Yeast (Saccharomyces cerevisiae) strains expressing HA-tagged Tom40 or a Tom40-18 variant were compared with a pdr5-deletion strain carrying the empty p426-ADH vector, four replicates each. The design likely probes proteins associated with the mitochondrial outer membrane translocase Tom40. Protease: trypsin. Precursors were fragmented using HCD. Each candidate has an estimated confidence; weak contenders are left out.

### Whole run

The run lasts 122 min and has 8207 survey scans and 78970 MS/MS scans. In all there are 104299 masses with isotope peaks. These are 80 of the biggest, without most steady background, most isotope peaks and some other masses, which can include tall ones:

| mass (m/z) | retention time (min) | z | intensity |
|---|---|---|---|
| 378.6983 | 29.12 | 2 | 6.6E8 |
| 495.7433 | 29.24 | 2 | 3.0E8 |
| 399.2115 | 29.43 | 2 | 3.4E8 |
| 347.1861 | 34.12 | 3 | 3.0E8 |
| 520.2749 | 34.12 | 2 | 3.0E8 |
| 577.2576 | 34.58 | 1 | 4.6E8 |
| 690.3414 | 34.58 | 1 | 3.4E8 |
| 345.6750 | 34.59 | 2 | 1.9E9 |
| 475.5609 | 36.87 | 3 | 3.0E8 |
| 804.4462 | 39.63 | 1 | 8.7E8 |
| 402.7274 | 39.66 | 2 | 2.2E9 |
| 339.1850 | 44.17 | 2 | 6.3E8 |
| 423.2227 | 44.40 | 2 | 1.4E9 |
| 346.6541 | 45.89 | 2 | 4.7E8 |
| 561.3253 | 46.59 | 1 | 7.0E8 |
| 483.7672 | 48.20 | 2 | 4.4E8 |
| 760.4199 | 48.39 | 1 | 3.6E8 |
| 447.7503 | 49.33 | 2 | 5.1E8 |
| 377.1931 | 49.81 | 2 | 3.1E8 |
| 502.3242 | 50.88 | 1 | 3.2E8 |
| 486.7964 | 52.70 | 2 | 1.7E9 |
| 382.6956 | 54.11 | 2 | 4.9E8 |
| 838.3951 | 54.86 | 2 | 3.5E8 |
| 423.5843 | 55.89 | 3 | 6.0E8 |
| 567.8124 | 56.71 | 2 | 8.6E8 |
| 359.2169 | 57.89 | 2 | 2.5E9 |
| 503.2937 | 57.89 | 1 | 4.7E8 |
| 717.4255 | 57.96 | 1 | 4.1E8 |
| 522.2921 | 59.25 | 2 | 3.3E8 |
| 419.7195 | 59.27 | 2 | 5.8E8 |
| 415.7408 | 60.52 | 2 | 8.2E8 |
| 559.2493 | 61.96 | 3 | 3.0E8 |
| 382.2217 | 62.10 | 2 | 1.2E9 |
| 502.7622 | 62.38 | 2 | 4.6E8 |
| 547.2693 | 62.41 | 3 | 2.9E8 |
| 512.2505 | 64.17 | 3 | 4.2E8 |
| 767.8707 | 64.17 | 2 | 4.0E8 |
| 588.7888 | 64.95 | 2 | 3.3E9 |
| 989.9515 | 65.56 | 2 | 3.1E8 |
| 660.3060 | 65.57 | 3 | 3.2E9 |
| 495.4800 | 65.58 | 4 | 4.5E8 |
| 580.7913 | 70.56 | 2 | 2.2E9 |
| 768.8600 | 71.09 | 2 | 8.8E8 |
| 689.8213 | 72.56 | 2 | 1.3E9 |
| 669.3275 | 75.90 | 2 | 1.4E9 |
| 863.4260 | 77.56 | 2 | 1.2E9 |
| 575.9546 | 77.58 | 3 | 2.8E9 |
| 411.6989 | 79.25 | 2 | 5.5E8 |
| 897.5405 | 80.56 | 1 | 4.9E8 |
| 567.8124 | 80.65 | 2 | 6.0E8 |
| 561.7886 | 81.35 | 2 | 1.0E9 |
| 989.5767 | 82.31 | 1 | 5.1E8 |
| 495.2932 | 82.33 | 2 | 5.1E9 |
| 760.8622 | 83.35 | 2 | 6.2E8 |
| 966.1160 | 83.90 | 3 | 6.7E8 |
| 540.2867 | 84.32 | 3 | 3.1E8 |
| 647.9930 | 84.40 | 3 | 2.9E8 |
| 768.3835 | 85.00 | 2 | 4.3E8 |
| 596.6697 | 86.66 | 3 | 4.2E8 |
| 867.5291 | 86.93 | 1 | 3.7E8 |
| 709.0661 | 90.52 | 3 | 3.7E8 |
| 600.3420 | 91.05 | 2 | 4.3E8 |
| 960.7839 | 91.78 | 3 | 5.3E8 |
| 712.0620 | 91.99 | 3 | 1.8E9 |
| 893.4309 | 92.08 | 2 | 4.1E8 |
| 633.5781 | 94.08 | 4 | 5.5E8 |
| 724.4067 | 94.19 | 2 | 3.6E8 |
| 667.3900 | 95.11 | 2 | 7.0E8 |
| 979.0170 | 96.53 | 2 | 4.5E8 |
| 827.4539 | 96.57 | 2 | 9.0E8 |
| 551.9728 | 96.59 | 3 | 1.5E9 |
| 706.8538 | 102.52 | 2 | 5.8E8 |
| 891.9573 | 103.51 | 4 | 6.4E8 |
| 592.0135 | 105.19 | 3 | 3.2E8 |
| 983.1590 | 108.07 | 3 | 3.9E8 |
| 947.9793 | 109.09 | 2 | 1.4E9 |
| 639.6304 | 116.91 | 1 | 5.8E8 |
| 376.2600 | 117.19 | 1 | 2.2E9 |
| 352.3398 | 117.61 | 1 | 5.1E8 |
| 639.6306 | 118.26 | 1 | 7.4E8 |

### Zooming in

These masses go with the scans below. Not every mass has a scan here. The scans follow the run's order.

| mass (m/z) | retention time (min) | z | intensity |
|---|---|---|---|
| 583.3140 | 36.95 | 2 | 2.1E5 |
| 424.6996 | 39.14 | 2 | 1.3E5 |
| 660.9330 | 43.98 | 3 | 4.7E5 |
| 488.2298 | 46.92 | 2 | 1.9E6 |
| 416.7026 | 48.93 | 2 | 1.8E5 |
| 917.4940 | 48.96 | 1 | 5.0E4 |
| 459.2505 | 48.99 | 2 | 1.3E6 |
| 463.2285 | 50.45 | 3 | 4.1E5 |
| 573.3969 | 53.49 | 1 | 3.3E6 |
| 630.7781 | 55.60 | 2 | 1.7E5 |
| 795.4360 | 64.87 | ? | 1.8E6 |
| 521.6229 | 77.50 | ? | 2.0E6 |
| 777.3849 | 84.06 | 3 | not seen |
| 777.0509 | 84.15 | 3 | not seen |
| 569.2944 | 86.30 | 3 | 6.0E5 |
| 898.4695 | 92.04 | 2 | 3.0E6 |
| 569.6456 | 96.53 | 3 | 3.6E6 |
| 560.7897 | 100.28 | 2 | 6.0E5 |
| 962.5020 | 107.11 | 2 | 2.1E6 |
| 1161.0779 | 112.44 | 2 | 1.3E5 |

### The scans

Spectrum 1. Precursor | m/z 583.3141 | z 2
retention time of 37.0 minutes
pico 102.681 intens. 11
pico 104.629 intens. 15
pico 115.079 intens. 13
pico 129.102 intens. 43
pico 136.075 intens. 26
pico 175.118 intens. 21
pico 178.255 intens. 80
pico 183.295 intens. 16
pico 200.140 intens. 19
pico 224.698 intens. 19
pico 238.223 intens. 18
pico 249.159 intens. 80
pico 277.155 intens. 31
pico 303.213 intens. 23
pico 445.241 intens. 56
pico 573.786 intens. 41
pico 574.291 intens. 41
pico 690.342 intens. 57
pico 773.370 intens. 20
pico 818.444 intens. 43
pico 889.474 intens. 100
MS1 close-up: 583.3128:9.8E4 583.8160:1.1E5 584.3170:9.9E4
Annotation: 136.075 -> immonium Y; 175.118 -> y1; 200.140 -> AK internal; 249.159 -> a2; 277.155 -> b2; 303.213 -> y2; 445.241 -> y7++; 690.342 -> y5; 818.444 -> y6; 889.474 -> y7
Best candidate: YLAKEEEKR [near certain, 99%]

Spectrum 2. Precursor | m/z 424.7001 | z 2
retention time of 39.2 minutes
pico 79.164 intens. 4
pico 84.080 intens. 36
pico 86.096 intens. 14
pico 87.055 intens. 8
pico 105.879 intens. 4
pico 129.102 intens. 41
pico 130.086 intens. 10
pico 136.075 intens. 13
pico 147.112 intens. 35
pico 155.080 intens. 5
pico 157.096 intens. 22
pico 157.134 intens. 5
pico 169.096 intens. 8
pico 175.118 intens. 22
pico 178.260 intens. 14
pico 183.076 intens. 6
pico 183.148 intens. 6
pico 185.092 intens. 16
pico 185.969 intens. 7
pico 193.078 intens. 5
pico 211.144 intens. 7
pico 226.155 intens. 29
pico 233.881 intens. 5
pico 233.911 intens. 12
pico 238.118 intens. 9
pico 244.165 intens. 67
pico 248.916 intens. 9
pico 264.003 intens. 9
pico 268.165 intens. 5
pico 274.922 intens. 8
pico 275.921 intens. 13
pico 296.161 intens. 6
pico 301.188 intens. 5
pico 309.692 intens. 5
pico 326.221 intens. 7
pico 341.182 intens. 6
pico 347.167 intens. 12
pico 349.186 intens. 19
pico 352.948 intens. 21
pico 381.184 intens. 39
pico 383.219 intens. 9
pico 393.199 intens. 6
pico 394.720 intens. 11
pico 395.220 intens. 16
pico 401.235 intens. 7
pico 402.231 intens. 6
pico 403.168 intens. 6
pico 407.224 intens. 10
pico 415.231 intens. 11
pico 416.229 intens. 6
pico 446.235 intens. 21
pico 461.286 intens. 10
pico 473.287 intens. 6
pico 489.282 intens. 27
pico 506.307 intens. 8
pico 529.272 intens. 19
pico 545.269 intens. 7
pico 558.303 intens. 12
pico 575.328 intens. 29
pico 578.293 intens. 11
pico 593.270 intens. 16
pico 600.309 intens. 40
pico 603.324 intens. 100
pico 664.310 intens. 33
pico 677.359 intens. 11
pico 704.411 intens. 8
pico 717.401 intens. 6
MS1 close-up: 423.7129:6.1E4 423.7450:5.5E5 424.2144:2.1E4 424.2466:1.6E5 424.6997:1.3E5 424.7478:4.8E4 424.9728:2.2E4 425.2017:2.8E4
Annotation: 157.096 -> a2; 175.118 -> y1; 185.092 -> b2; 238.118 -> b3-H2O; 347.167 -> y3; 349.186 -> y7-CH4SO++; 381.184 -> y7++; 403.168 -> b4; 446.235 -> y4; 529.272 -> y5-CH4SO; 593.270 -> y5; 600.309 -> y6-CH4SO; 664.310 -> y6
Best candidate: SPAM[Oxidation]VGDR [near certain, 99%]

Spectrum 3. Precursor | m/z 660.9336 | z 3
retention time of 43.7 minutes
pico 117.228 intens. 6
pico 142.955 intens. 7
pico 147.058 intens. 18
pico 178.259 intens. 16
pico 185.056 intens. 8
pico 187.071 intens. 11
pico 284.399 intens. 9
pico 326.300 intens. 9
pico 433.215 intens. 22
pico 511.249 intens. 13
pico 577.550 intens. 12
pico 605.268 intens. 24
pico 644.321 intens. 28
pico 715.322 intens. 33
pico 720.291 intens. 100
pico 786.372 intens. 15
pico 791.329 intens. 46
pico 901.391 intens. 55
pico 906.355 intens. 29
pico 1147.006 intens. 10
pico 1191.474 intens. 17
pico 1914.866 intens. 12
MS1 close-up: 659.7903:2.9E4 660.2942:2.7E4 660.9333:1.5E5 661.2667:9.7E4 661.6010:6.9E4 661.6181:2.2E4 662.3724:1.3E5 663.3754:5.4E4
Annotation: 187.071 -> DA internal; 433.215 -> y4; 511.249 -> b5-H2O; 605.268 -> y6; 715.322 -> b7; 720.291 -> y7; 791.329 -> y8; 901.391 -> b9; 906.355 -> y9
Best candidate: KVDADADADC[+71.0371]DAN[+0.9840]GDSNGR [very likely, 90%]

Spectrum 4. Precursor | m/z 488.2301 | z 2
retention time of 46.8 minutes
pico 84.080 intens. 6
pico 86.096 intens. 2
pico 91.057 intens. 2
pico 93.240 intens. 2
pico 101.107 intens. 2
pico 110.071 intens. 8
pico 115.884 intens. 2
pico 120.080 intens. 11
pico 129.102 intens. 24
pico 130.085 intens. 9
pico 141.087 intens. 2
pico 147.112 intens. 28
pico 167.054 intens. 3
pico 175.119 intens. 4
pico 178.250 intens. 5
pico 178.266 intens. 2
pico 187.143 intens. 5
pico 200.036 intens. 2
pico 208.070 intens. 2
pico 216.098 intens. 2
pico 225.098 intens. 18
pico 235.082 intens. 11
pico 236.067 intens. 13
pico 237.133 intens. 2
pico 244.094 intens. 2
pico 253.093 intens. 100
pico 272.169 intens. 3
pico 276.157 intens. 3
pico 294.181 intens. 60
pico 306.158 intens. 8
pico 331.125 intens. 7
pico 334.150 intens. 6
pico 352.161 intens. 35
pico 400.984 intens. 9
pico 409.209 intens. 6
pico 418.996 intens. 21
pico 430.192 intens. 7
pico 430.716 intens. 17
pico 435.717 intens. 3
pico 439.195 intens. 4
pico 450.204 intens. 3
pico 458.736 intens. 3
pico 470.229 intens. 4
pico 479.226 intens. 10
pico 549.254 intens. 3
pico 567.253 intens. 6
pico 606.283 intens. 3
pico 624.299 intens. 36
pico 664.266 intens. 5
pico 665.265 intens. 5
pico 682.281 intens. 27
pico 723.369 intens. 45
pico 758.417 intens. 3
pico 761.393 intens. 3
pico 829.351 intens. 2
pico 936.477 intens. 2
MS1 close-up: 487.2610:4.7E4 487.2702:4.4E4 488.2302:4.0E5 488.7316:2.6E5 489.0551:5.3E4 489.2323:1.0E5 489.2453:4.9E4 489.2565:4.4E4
Annotation: 84.080 -> immonium K-NH3; 101.107 -> immonium K; 110.071 -> immonium H; 120.080 -> immonium F; 129.102 -> y1-H2O; 130.085 -> y1-NH3; 147.112 -> y1; 216.098 -> SQ internal; 225.098 -> a2; 235.082 -> b2-H2O; 237.133 -> HV internal; 244.094 -> QD internal; 253.093 -> b2; 294.181 -> y2; 331.125 -> SQD internal; 334.150 -> b3-H2O; 352.161 -> b3; 409.209 -> y3; 430.192 -> VSQD internal; 430.716 -> y7++; 439.195 -> b4; 479.226 -> precursor-H2O++; 567.253 -> b5; 606.283 -> y5-H2O; 624.299 -> y5; 664.266 -> b6-H2O; 682.281 -> b6; 723.369 -> y6; 829.351 -> b7
Best candidate: DHVSQDFK [near certain, 99%]

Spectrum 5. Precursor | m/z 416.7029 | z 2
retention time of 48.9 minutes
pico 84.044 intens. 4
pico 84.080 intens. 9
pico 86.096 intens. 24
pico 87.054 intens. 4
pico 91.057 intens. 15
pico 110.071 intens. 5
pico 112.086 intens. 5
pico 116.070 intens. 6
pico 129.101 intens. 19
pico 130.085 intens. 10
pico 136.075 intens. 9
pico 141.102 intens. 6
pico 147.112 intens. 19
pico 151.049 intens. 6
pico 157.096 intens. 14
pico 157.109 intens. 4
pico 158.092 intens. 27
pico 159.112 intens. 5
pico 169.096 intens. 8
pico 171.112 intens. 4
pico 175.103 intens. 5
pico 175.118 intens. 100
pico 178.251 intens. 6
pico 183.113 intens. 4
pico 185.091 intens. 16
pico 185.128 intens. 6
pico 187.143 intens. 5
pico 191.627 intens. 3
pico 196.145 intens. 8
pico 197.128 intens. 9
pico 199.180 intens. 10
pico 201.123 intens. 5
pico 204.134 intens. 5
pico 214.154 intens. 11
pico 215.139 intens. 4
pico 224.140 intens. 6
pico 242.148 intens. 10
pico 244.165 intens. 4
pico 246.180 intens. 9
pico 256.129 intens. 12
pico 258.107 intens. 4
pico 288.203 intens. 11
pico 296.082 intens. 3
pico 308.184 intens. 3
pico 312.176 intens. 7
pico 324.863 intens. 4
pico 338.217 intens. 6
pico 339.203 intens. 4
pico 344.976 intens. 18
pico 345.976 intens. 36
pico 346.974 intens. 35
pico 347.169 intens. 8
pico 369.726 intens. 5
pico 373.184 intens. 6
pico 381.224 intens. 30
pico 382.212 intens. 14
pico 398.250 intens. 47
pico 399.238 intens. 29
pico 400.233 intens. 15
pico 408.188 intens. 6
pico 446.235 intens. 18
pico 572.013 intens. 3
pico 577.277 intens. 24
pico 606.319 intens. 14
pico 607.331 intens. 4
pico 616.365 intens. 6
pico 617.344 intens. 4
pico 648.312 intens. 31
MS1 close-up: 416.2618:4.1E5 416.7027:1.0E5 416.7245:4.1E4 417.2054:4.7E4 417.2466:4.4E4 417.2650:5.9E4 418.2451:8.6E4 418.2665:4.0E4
Against scan 2, this peptide measures about 15.99 Da lighter. The peaks in common include that scan's b2, y1, y3 and y4. Shifted by that mass, divided by the ion's charge: scan 2's y5 to 577.277, y6 to 648.312, y7++ to 373.184.
Annotation: 112.086 -> immonium R-NH3; 157.096 -> a2; 157.109 -> y1-H2O; 158.092 -> y1-NH3; 175.118 -> y1; 185.091 -> b2; 256.129 -> b3; 347.169 -> y3; 373.184 -> y7++; 408.188 -> precursor-NH3++; 446.235 -> y4; 577.277 -> y5; 648.312 -> y6
Best candidate: SPAMVGDR [near certain, 99%]

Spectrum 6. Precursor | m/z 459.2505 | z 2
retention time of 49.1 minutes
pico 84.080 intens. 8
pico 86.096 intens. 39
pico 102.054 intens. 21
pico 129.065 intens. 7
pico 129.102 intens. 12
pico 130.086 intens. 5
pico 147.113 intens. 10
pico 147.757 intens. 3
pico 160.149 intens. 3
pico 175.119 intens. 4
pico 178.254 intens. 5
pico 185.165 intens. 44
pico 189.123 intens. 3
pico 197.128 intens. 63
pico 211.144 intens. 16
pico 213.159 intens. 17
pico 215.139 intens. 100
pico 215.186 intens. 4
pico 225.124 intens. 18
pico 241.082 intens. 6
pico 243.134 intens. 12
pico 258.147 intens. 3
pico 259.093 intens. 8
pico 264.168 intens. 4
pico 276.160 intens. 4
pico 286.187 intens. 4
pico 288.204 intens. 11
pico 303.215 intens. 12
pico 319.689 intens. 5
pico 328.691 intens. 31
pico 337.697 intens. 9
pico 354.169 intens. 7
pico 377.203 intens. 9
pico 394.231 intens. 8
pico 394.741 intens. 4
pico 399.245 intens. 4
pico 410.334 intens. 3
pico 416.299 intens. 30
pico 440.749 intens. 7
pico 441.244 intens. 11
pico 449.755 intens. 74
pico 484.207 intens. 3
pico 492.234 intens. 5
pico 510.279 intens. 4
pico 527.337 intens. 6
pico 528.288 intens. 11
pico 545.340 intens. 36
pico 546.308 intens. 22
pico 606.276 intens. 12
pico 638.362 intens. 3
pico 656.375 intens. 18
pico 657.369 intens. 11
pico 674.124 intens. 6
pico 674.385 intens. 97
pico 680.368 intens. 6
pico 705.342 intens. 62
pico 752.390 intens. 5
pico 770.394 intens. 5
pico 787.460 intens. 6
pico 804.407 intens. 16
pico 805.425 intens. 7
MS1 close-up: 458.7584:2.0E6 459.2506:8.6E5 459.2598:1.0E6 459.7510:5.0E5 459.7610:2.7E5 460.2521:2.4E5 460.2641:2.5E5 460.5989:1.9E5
Annotation: 84.080 -> immonium K-NH3; 86.096 -> immonium L/I; 102.054 -> immonium E; 129.102 -> y1-H2O; 130.086 -> y1-NH3; 147.113 -> y1; 185.165 -> a2; 213.159 -> b2; 258.147 -> y2-H2O; 276.160 -> y2; 377.203 -> y3; 492.234 -> y4; 606.276 -> y5; 705.342 -> y6; 804.407 -> y7
Best candidate: IVVNDTEK [near certain, 99%]

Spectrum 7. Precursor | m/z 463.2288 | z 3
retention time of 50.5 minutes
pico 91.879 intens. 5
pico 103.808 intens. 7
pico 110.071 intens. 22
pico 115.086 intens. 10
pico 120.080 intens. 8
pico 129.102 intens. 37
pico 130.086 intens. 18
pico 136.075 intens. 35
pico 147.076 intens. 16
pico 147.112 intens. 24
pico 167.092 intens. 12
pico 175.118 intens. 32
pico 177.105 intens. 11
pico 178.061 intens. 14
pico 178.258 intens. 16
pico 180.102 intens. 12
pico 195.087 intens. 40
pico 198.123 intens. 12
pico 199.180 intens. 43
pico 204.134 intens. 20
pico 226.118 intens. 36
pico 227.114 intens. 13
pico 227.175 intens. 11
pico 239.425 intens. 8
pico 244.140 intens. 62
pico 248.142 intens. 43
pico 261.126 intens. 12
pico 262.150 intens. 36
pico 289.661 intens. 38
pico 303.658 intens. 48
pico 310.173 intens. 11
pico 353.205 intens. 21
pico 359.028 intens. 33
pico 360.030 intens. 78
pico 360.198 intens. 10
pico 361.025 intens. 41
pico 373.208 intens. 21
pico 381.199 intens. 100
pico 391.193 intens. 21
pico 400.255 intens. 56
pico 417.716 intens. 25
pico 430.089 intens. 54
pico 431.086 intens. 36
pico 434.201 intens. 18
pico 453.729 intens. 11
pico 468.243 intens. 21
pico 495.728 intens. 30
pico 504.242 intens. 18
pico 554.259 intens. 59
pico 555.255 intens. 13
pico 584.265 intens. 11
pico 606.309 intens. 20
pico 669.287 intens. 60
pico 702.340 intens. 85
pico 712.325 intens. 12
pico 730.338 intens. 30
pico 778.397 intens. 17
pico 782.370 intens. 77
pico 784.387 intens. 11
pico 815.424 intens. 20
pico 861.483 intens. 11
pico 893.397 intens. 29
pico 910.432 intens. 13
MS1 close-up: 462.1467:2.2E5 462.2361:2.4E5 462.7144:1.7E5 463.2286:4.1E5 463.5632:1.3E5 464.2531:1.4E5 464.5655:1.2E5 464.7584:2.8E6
Annotation: 110.071 -> immonium H; 136.075 -> immonium Y; 175.118 -> y1; 198.123 -> PQ-CO internal; 226.118 -> PQ internal; 227.114 -> b2-NH3; 244.140 -> b2; 262.150 -> y2; 303.658 -> b5++; 353.205 -> a3; 360.198 -> b6++; 381.199 -> b3; 391.193 -> y3; 417.716 -> b7++; 495.728 -> y8-NH3++; 504.242 -> y8++; 554.259 -> y4; 555.255 -> b9-NH3++; 606.309 -> b5; 669.287 -> y5; 782.370 -> y6; 893.397 -> y7-NH3; 910.432 -> y7
Best candidate: SRHPQLDYESR [near certain, 99%]

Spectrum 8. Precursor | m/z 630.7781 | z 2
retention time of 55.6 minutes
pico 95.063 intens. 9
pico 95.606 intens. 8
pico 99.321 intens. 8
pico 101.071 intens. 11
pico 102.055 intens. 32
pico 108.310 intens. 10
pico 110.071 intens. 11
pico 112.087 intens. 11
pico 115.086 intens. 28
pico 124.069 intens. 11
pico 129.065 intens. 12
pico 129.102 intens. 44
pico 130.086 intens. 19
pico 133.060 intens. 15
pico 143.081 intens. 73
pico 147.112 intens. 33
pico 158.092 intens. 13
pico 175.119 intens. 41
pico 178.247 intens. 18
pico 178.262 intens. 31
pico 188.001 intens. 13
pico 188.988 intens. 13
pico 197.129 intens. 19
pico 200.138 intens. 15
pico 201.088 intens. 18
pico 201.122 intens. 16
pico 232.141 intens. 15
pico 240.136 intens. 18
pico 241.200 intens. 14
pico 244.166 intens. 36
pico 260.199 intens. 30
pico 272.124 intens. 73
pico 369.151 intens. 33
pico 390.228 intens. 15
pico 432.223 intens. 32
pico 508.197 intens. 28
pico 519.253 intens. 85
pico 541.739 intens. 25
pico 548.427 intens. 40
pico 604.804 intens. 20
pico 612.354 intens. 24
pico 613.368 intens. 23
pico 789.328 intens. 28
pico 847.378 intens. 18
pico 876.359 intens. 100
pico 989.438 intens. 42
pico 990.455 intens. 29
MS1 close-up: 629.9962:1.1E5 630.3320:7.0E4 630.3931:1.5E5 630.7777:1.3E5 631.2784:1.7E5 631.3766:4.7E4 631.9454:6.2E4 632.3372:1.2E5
Annotation: 102.055 -> immonium E; 110.071 -> immonium H; 115.086 -> a2; 133.060 -> y1; 143.081 -> b2; 272.124 -> b3; 369.151 -> SGSH internal; 508.197 -> y4; 789.328 -> y7; 876.359 -> y8; 989.438 -> y9
Best candidate: AAELSGSHPDYN [near certain, 99%]

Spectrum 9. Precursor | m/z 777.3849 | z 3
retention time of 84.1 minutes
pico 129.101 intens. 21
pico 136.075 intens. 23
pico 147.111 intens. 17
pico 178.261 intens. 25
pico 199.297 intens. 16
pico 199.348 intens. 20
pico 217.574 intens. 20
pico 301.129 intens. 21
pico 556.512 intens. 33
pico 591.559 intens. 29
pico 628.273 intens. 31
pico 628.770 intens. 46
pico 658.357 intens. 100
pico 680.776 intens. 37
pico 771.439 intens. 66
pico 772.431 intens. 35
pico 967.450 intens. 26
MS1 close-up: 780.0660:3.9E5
Annotation: 136.075 -> immonium Y; 301.129 -> b2; 658.357 -> y8; 680.776 -> b10++; 771.439 -> y9
Best candidate: YHIIDHEYDC[+71.0371]VVIGAGGAGLR as its M+1 isotope [toss-up, 60%] or something else [toss-up, 40%]

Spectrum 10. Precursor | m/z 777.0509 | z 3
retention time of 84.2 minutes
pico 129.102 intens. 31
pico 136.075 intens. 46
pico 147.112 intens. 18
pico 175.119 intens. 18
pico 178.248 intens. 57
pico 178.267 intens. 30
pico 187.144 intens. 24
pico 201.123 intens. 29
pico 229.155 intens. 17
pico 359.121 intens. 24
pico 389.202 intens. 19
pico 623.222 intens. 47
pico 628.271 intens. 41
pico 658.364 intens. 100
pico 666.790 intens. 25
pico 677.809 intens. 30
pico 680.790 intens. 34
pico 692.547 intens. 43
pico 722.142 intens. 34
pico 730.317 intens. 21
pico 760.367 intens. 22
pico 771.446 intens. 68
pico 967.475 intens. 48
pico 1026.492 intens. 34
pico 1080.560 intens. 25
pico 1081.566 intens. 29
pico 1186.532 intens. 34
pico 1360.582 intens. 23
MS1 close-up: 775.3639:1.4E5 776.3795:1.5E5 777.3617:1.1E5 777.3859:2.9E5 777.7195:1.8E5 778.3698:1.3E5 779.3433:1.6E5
Annotation: 136.075 -> immonium Y; 175.119 -> y1; 658.364 -> y8; 680.790 -> b10++; 730.317 -> b11++; 771.446 -> y9; 1186.532 -> b9; 1360.582 -> b10
Best candidate: YHIIDHEYDC[+71.0371]VVIGAGGAGLR [very likely, 90%]

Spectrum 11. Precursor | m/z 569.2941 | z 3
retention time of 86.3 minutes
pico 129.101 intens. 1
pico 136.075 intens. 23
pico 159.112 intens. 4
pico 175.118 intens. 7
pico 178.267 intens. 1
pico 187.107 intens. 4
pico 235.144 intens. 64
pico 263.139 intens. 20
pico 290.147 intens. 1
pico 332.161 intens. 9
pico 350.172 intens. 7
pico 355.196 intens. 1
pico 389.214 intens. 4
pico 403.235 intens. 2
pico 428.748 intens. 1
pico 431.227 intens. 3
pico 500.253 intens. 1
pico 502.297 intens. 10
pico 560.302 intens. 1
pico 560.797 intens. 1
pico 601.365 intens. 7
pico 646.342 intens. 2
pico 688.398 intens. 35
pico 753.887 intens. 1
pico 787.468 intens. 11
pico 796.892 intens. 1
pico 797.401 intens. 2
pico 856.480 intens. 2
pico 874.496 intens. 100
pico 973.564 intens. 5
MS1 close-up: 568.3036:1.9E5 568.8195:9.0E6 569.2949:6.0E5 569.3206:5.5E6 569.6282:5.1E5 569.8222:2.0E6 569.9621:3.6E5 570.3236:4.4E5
Annotation: 129.101 -> y1-H2O; 646.342 -> y6; 796.892 -> y14++; 797.401 -> y14++ isotope
Best candidate: LSKEDIDKMVAEAEK [toss-up, 60%] or something else [toss-up, 40%]

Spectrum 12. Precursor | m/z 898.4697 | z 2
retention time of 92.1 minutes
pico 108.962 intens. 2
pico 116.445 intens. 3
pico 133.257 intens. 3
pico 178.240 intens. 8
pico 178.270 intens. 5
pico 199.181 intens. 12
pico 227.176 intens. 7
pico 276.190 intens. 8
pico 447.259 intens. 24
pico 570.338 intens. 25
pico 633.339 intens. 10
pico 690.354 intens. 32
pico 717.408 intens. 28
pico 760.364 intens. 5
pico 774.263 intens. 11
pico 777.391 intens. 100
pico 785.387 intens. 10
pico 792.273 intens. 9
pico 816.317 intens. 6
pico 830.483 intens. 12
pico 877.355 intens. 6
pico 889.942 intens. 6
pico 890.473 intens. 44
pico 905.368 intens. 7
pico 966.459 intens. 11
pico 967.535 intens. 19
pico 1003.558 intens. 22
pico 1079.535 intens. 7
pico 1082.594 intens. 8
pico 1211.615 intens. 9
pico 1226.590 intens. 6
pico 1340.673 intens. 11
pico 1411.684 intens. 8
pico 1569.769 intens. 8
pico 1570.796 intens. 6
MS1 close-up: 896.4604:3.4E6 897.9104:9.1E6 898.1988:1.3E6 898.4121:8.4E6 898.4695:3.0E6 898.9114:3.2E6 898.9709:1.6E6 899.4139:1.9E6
Annotation: 199.181 -> a2; 227.176 -> b2; 570.338 -> y5; 717.408 -> y6; 785.387 -> y14++; 830.483 -> y7; 889.942 -> precursor-NH3++; 966.459 -> b9; 967.535 -> y8; 1079.535 -> b10; 1082.594 -> y9; 1211.615 -> y10; 1226.590 -> b11; 1340.673 -> y11; 1411.684 -> y12; 1569.769 -> y14
Best candidate: LISAAEEDHIFPANLR [near certain, 99%]

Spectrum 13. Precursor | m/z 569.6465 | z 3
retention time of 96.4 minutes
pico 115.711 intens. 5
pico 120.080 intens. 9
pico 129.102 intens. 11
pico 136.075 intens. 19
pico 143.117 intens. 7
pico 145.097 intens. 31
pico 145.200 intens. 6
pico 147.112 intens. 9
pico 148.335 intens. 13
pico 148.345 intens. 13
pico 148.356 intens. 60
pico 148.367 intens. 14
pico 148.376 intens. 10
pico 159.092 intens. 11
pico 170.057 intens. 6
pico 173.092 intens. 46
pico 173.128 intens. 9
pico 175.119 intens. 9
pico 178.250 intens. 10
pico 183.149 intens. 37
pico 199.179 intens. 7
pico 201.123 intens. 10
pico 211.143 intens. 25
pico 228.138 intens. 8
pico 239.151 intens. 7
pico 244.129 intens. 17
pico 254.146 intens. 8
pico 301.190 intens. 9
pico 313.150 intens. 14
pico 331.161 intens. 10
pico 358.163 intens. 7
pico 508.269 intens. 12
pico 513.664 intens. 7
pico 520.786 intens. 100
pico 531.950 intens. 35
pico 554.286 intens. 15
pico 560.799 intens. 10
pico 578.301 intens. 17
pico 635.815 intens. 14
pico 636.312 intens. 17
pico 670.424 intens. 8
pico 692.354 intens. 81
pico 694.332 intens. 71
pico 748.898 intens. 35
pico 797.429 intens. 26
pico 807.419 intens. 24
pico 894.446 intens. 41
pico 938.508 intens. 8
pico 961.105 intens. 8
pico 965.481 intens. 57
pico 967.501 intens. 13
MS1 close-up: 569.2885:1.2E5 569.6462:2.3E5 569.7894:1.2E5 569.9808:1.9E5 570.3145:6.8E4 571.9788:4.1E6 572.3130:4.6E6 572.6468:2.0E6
Annotation: 159.092 -> immonium W; 175.119 -> y1; 183.149 -> a2; 211.143 -> b2; 520.786 -> y8++; 531.950 -> y13+++; 554.286 -> PIIDD internal; 578.301 -> y9++; 635.815 -> y10++; 636.312 -> y10++ isotope; 692.354 -> y11++; 748.898 -> y12++; 797.429 -> y13++
Best candidate: IPIIDDPELWPSRR [near certain, 99%]

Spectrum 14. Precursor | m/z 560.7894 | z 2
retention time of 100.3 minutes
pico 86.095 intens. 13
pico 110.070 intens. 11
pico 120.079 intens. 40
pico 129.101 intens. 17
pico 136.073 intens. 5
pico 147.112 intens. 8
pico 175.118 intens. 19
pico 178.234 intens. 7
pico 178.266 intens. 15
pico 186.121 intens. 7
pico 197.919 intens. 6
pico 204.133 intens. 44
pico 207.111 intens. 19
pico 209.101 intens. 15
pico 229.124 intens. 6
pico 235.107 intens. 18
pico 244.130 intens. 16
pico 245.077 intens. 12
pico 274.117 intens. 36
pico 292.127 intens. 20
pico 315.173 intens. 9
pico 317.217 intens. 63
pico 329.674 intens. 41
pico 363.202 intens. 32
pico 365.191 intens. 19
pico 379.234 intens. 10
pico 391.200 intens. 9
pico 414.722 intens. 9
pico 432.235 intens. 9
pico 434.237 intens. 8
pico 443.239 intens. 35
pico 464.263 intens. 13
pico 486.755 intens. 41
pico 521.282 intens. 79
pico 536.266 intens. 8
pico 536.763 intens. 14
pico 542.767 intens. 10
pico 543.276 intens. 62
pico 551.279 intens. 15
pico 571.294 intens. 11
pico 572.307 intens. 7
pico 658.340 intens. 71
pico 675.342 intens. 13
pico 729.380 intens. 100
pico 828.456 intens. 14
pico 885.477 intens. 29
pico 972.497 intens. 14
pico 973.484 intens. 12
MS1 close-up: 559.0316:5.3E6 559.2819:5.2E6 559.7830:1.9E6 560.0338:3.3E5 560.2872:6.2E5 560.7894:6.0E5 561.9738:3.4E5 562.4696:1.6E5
Annotation: no assignments
Best candidate: none found

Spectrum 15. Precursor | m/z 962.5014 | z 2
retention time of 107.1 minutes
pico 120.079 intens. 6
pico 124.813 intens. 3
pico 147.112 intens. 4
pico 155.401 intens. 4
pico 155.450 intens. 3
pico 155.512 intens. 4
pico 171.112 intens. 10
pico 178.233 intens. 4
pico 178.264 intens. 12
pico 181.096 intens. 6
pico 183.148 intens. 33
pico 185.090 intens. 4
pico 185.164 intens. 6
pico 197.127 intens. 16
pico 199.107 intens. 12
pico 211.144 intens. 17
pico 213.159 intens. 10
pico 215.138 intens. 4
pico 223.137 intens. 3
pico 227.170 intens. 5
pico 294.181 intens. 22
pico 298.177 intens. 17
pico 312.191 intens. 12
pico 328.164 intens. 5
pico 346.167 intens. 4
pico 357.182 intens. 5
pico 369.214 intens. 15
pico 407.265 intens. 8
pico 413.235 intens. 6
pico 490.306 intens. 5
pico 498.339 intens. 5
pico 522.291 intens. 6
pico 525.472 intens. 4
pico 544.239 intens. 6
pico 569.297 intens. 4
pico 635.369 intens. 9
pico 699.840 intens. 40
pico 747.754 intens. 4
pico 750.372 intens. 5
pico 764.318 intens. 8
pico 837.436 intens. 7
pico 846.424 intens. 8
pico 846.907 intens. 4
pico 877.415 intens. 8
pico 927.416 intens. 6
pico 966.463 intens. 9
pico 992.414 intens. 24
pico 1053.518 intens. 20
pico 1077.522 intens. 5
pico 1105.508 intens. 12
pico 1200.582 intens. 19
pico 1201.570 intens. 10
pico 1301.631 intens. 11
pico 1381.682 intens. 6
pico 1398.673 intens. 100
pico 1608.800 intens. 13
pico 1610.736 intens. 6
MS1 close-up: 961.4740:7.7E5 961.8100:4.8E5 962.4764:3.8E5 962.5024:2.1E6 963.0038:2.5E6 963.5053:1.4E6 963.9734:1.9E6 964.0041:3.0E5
Annotation: 120.079 -> immonium F; 147.112 -> y1; 171.112 -> TP-CO internal; 181.096 -> TP-H2O internal; 183.148 -> PI-CO internal; 197.127 -> b2-H2O; 199.107 -> TP internal; 211.144 -> PI internal; 215.138 -> b2; 294.181 -> y2; 298.177 -> b3-H2O; 312.191 -> TPI internal; 407.265 -> y3; 413.235 -> b4; 522.291 -> y4; 635.369 -> y5; 699.840 -> y12++; 837.436 -> y7; 846.424 -> y15-H2O++; 846.907 -> y15-NH3++; 966.463 -> y8; 1053.518 -> y9; 1200.582 -> y10; 1301.631 -> y11; 1398.673 -> y12; 1608.800 -> y14
Best candidate: LTTPIPTFSESDLDIFK [near certain, 99%]

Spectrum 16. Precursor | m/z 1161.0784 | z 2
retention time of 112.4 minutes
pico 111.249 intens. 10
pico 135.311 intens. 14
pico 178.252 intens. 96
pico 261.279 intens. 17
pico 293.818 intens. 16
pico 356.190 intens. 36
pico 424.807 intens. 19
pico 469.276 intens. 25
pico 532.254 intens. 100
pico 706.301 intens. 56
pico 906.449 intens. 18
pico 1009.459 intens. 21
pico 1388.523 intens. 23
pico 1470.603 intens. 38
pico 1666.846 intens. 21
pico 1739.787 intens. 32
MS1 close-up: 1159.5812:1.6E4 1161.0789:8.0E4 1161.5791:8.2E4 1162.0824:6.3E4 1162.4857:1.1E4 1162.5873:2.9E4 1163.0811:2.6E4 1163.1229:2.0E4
Annotation: 356.190 -> b4; 469.276 -> b5; 532.254 -> y4; 706.301 -> y5; 1009.459 -> y8; 1470.603 -> y12; 1739.787 -> y15
Best candidate: AGINILGLVENMSGFVC[+71.0371]PNC[+71.0371]K [very likely, 90%]

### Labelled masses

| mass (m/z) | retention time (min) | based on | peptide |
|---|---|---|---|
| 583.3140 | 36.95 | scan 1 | YLAKEEEKR |
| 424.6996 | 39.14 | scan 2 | SPAM[Oxidation]VGDR |
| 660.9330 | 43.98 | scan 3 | KVDADADADC[+71.0371]DAN[+0.9840]GDSNGR |
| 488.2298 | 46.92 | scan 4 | DHVSQDFK |
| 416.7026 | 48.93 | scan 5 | SPAMVGDR |
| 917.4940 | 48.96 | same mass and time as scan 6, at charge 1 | IVVNDTEK |
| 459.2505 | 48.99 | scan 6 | IVVNDTEK |
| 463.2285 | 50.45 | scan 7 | SRHPQLDYESR |
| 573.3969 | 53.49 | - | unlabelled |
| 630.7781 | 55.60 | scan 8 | AAELSGSHPDYN |
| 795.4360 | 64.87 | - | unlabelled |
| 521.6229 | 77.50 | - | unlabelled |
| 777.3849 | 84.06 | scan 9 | YHIIDHEYDC[+71.0371]VVIGAGGAGLR as its M+1 isotope (uncertain) |
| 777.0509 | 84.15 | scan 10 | YHIIDHEYDC[+71.0371]VVIGAGGAGLR |
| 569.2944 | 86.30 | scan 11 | LSKEDIDKMVAEAEK (uncertain) |
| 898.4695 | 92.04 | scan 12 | LISAAEEDHIFPANLR |
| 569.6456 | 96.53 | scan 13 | IPIIDDPELWPSRR |
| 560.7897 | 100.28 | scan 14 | unlabelled |
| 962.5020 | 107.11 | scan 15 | LTTPIPTFSESDLDIFK |
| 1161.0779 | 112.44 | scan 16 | AGINILGLVENMSGFVC[+71.0371]PNC[+71.0371]K |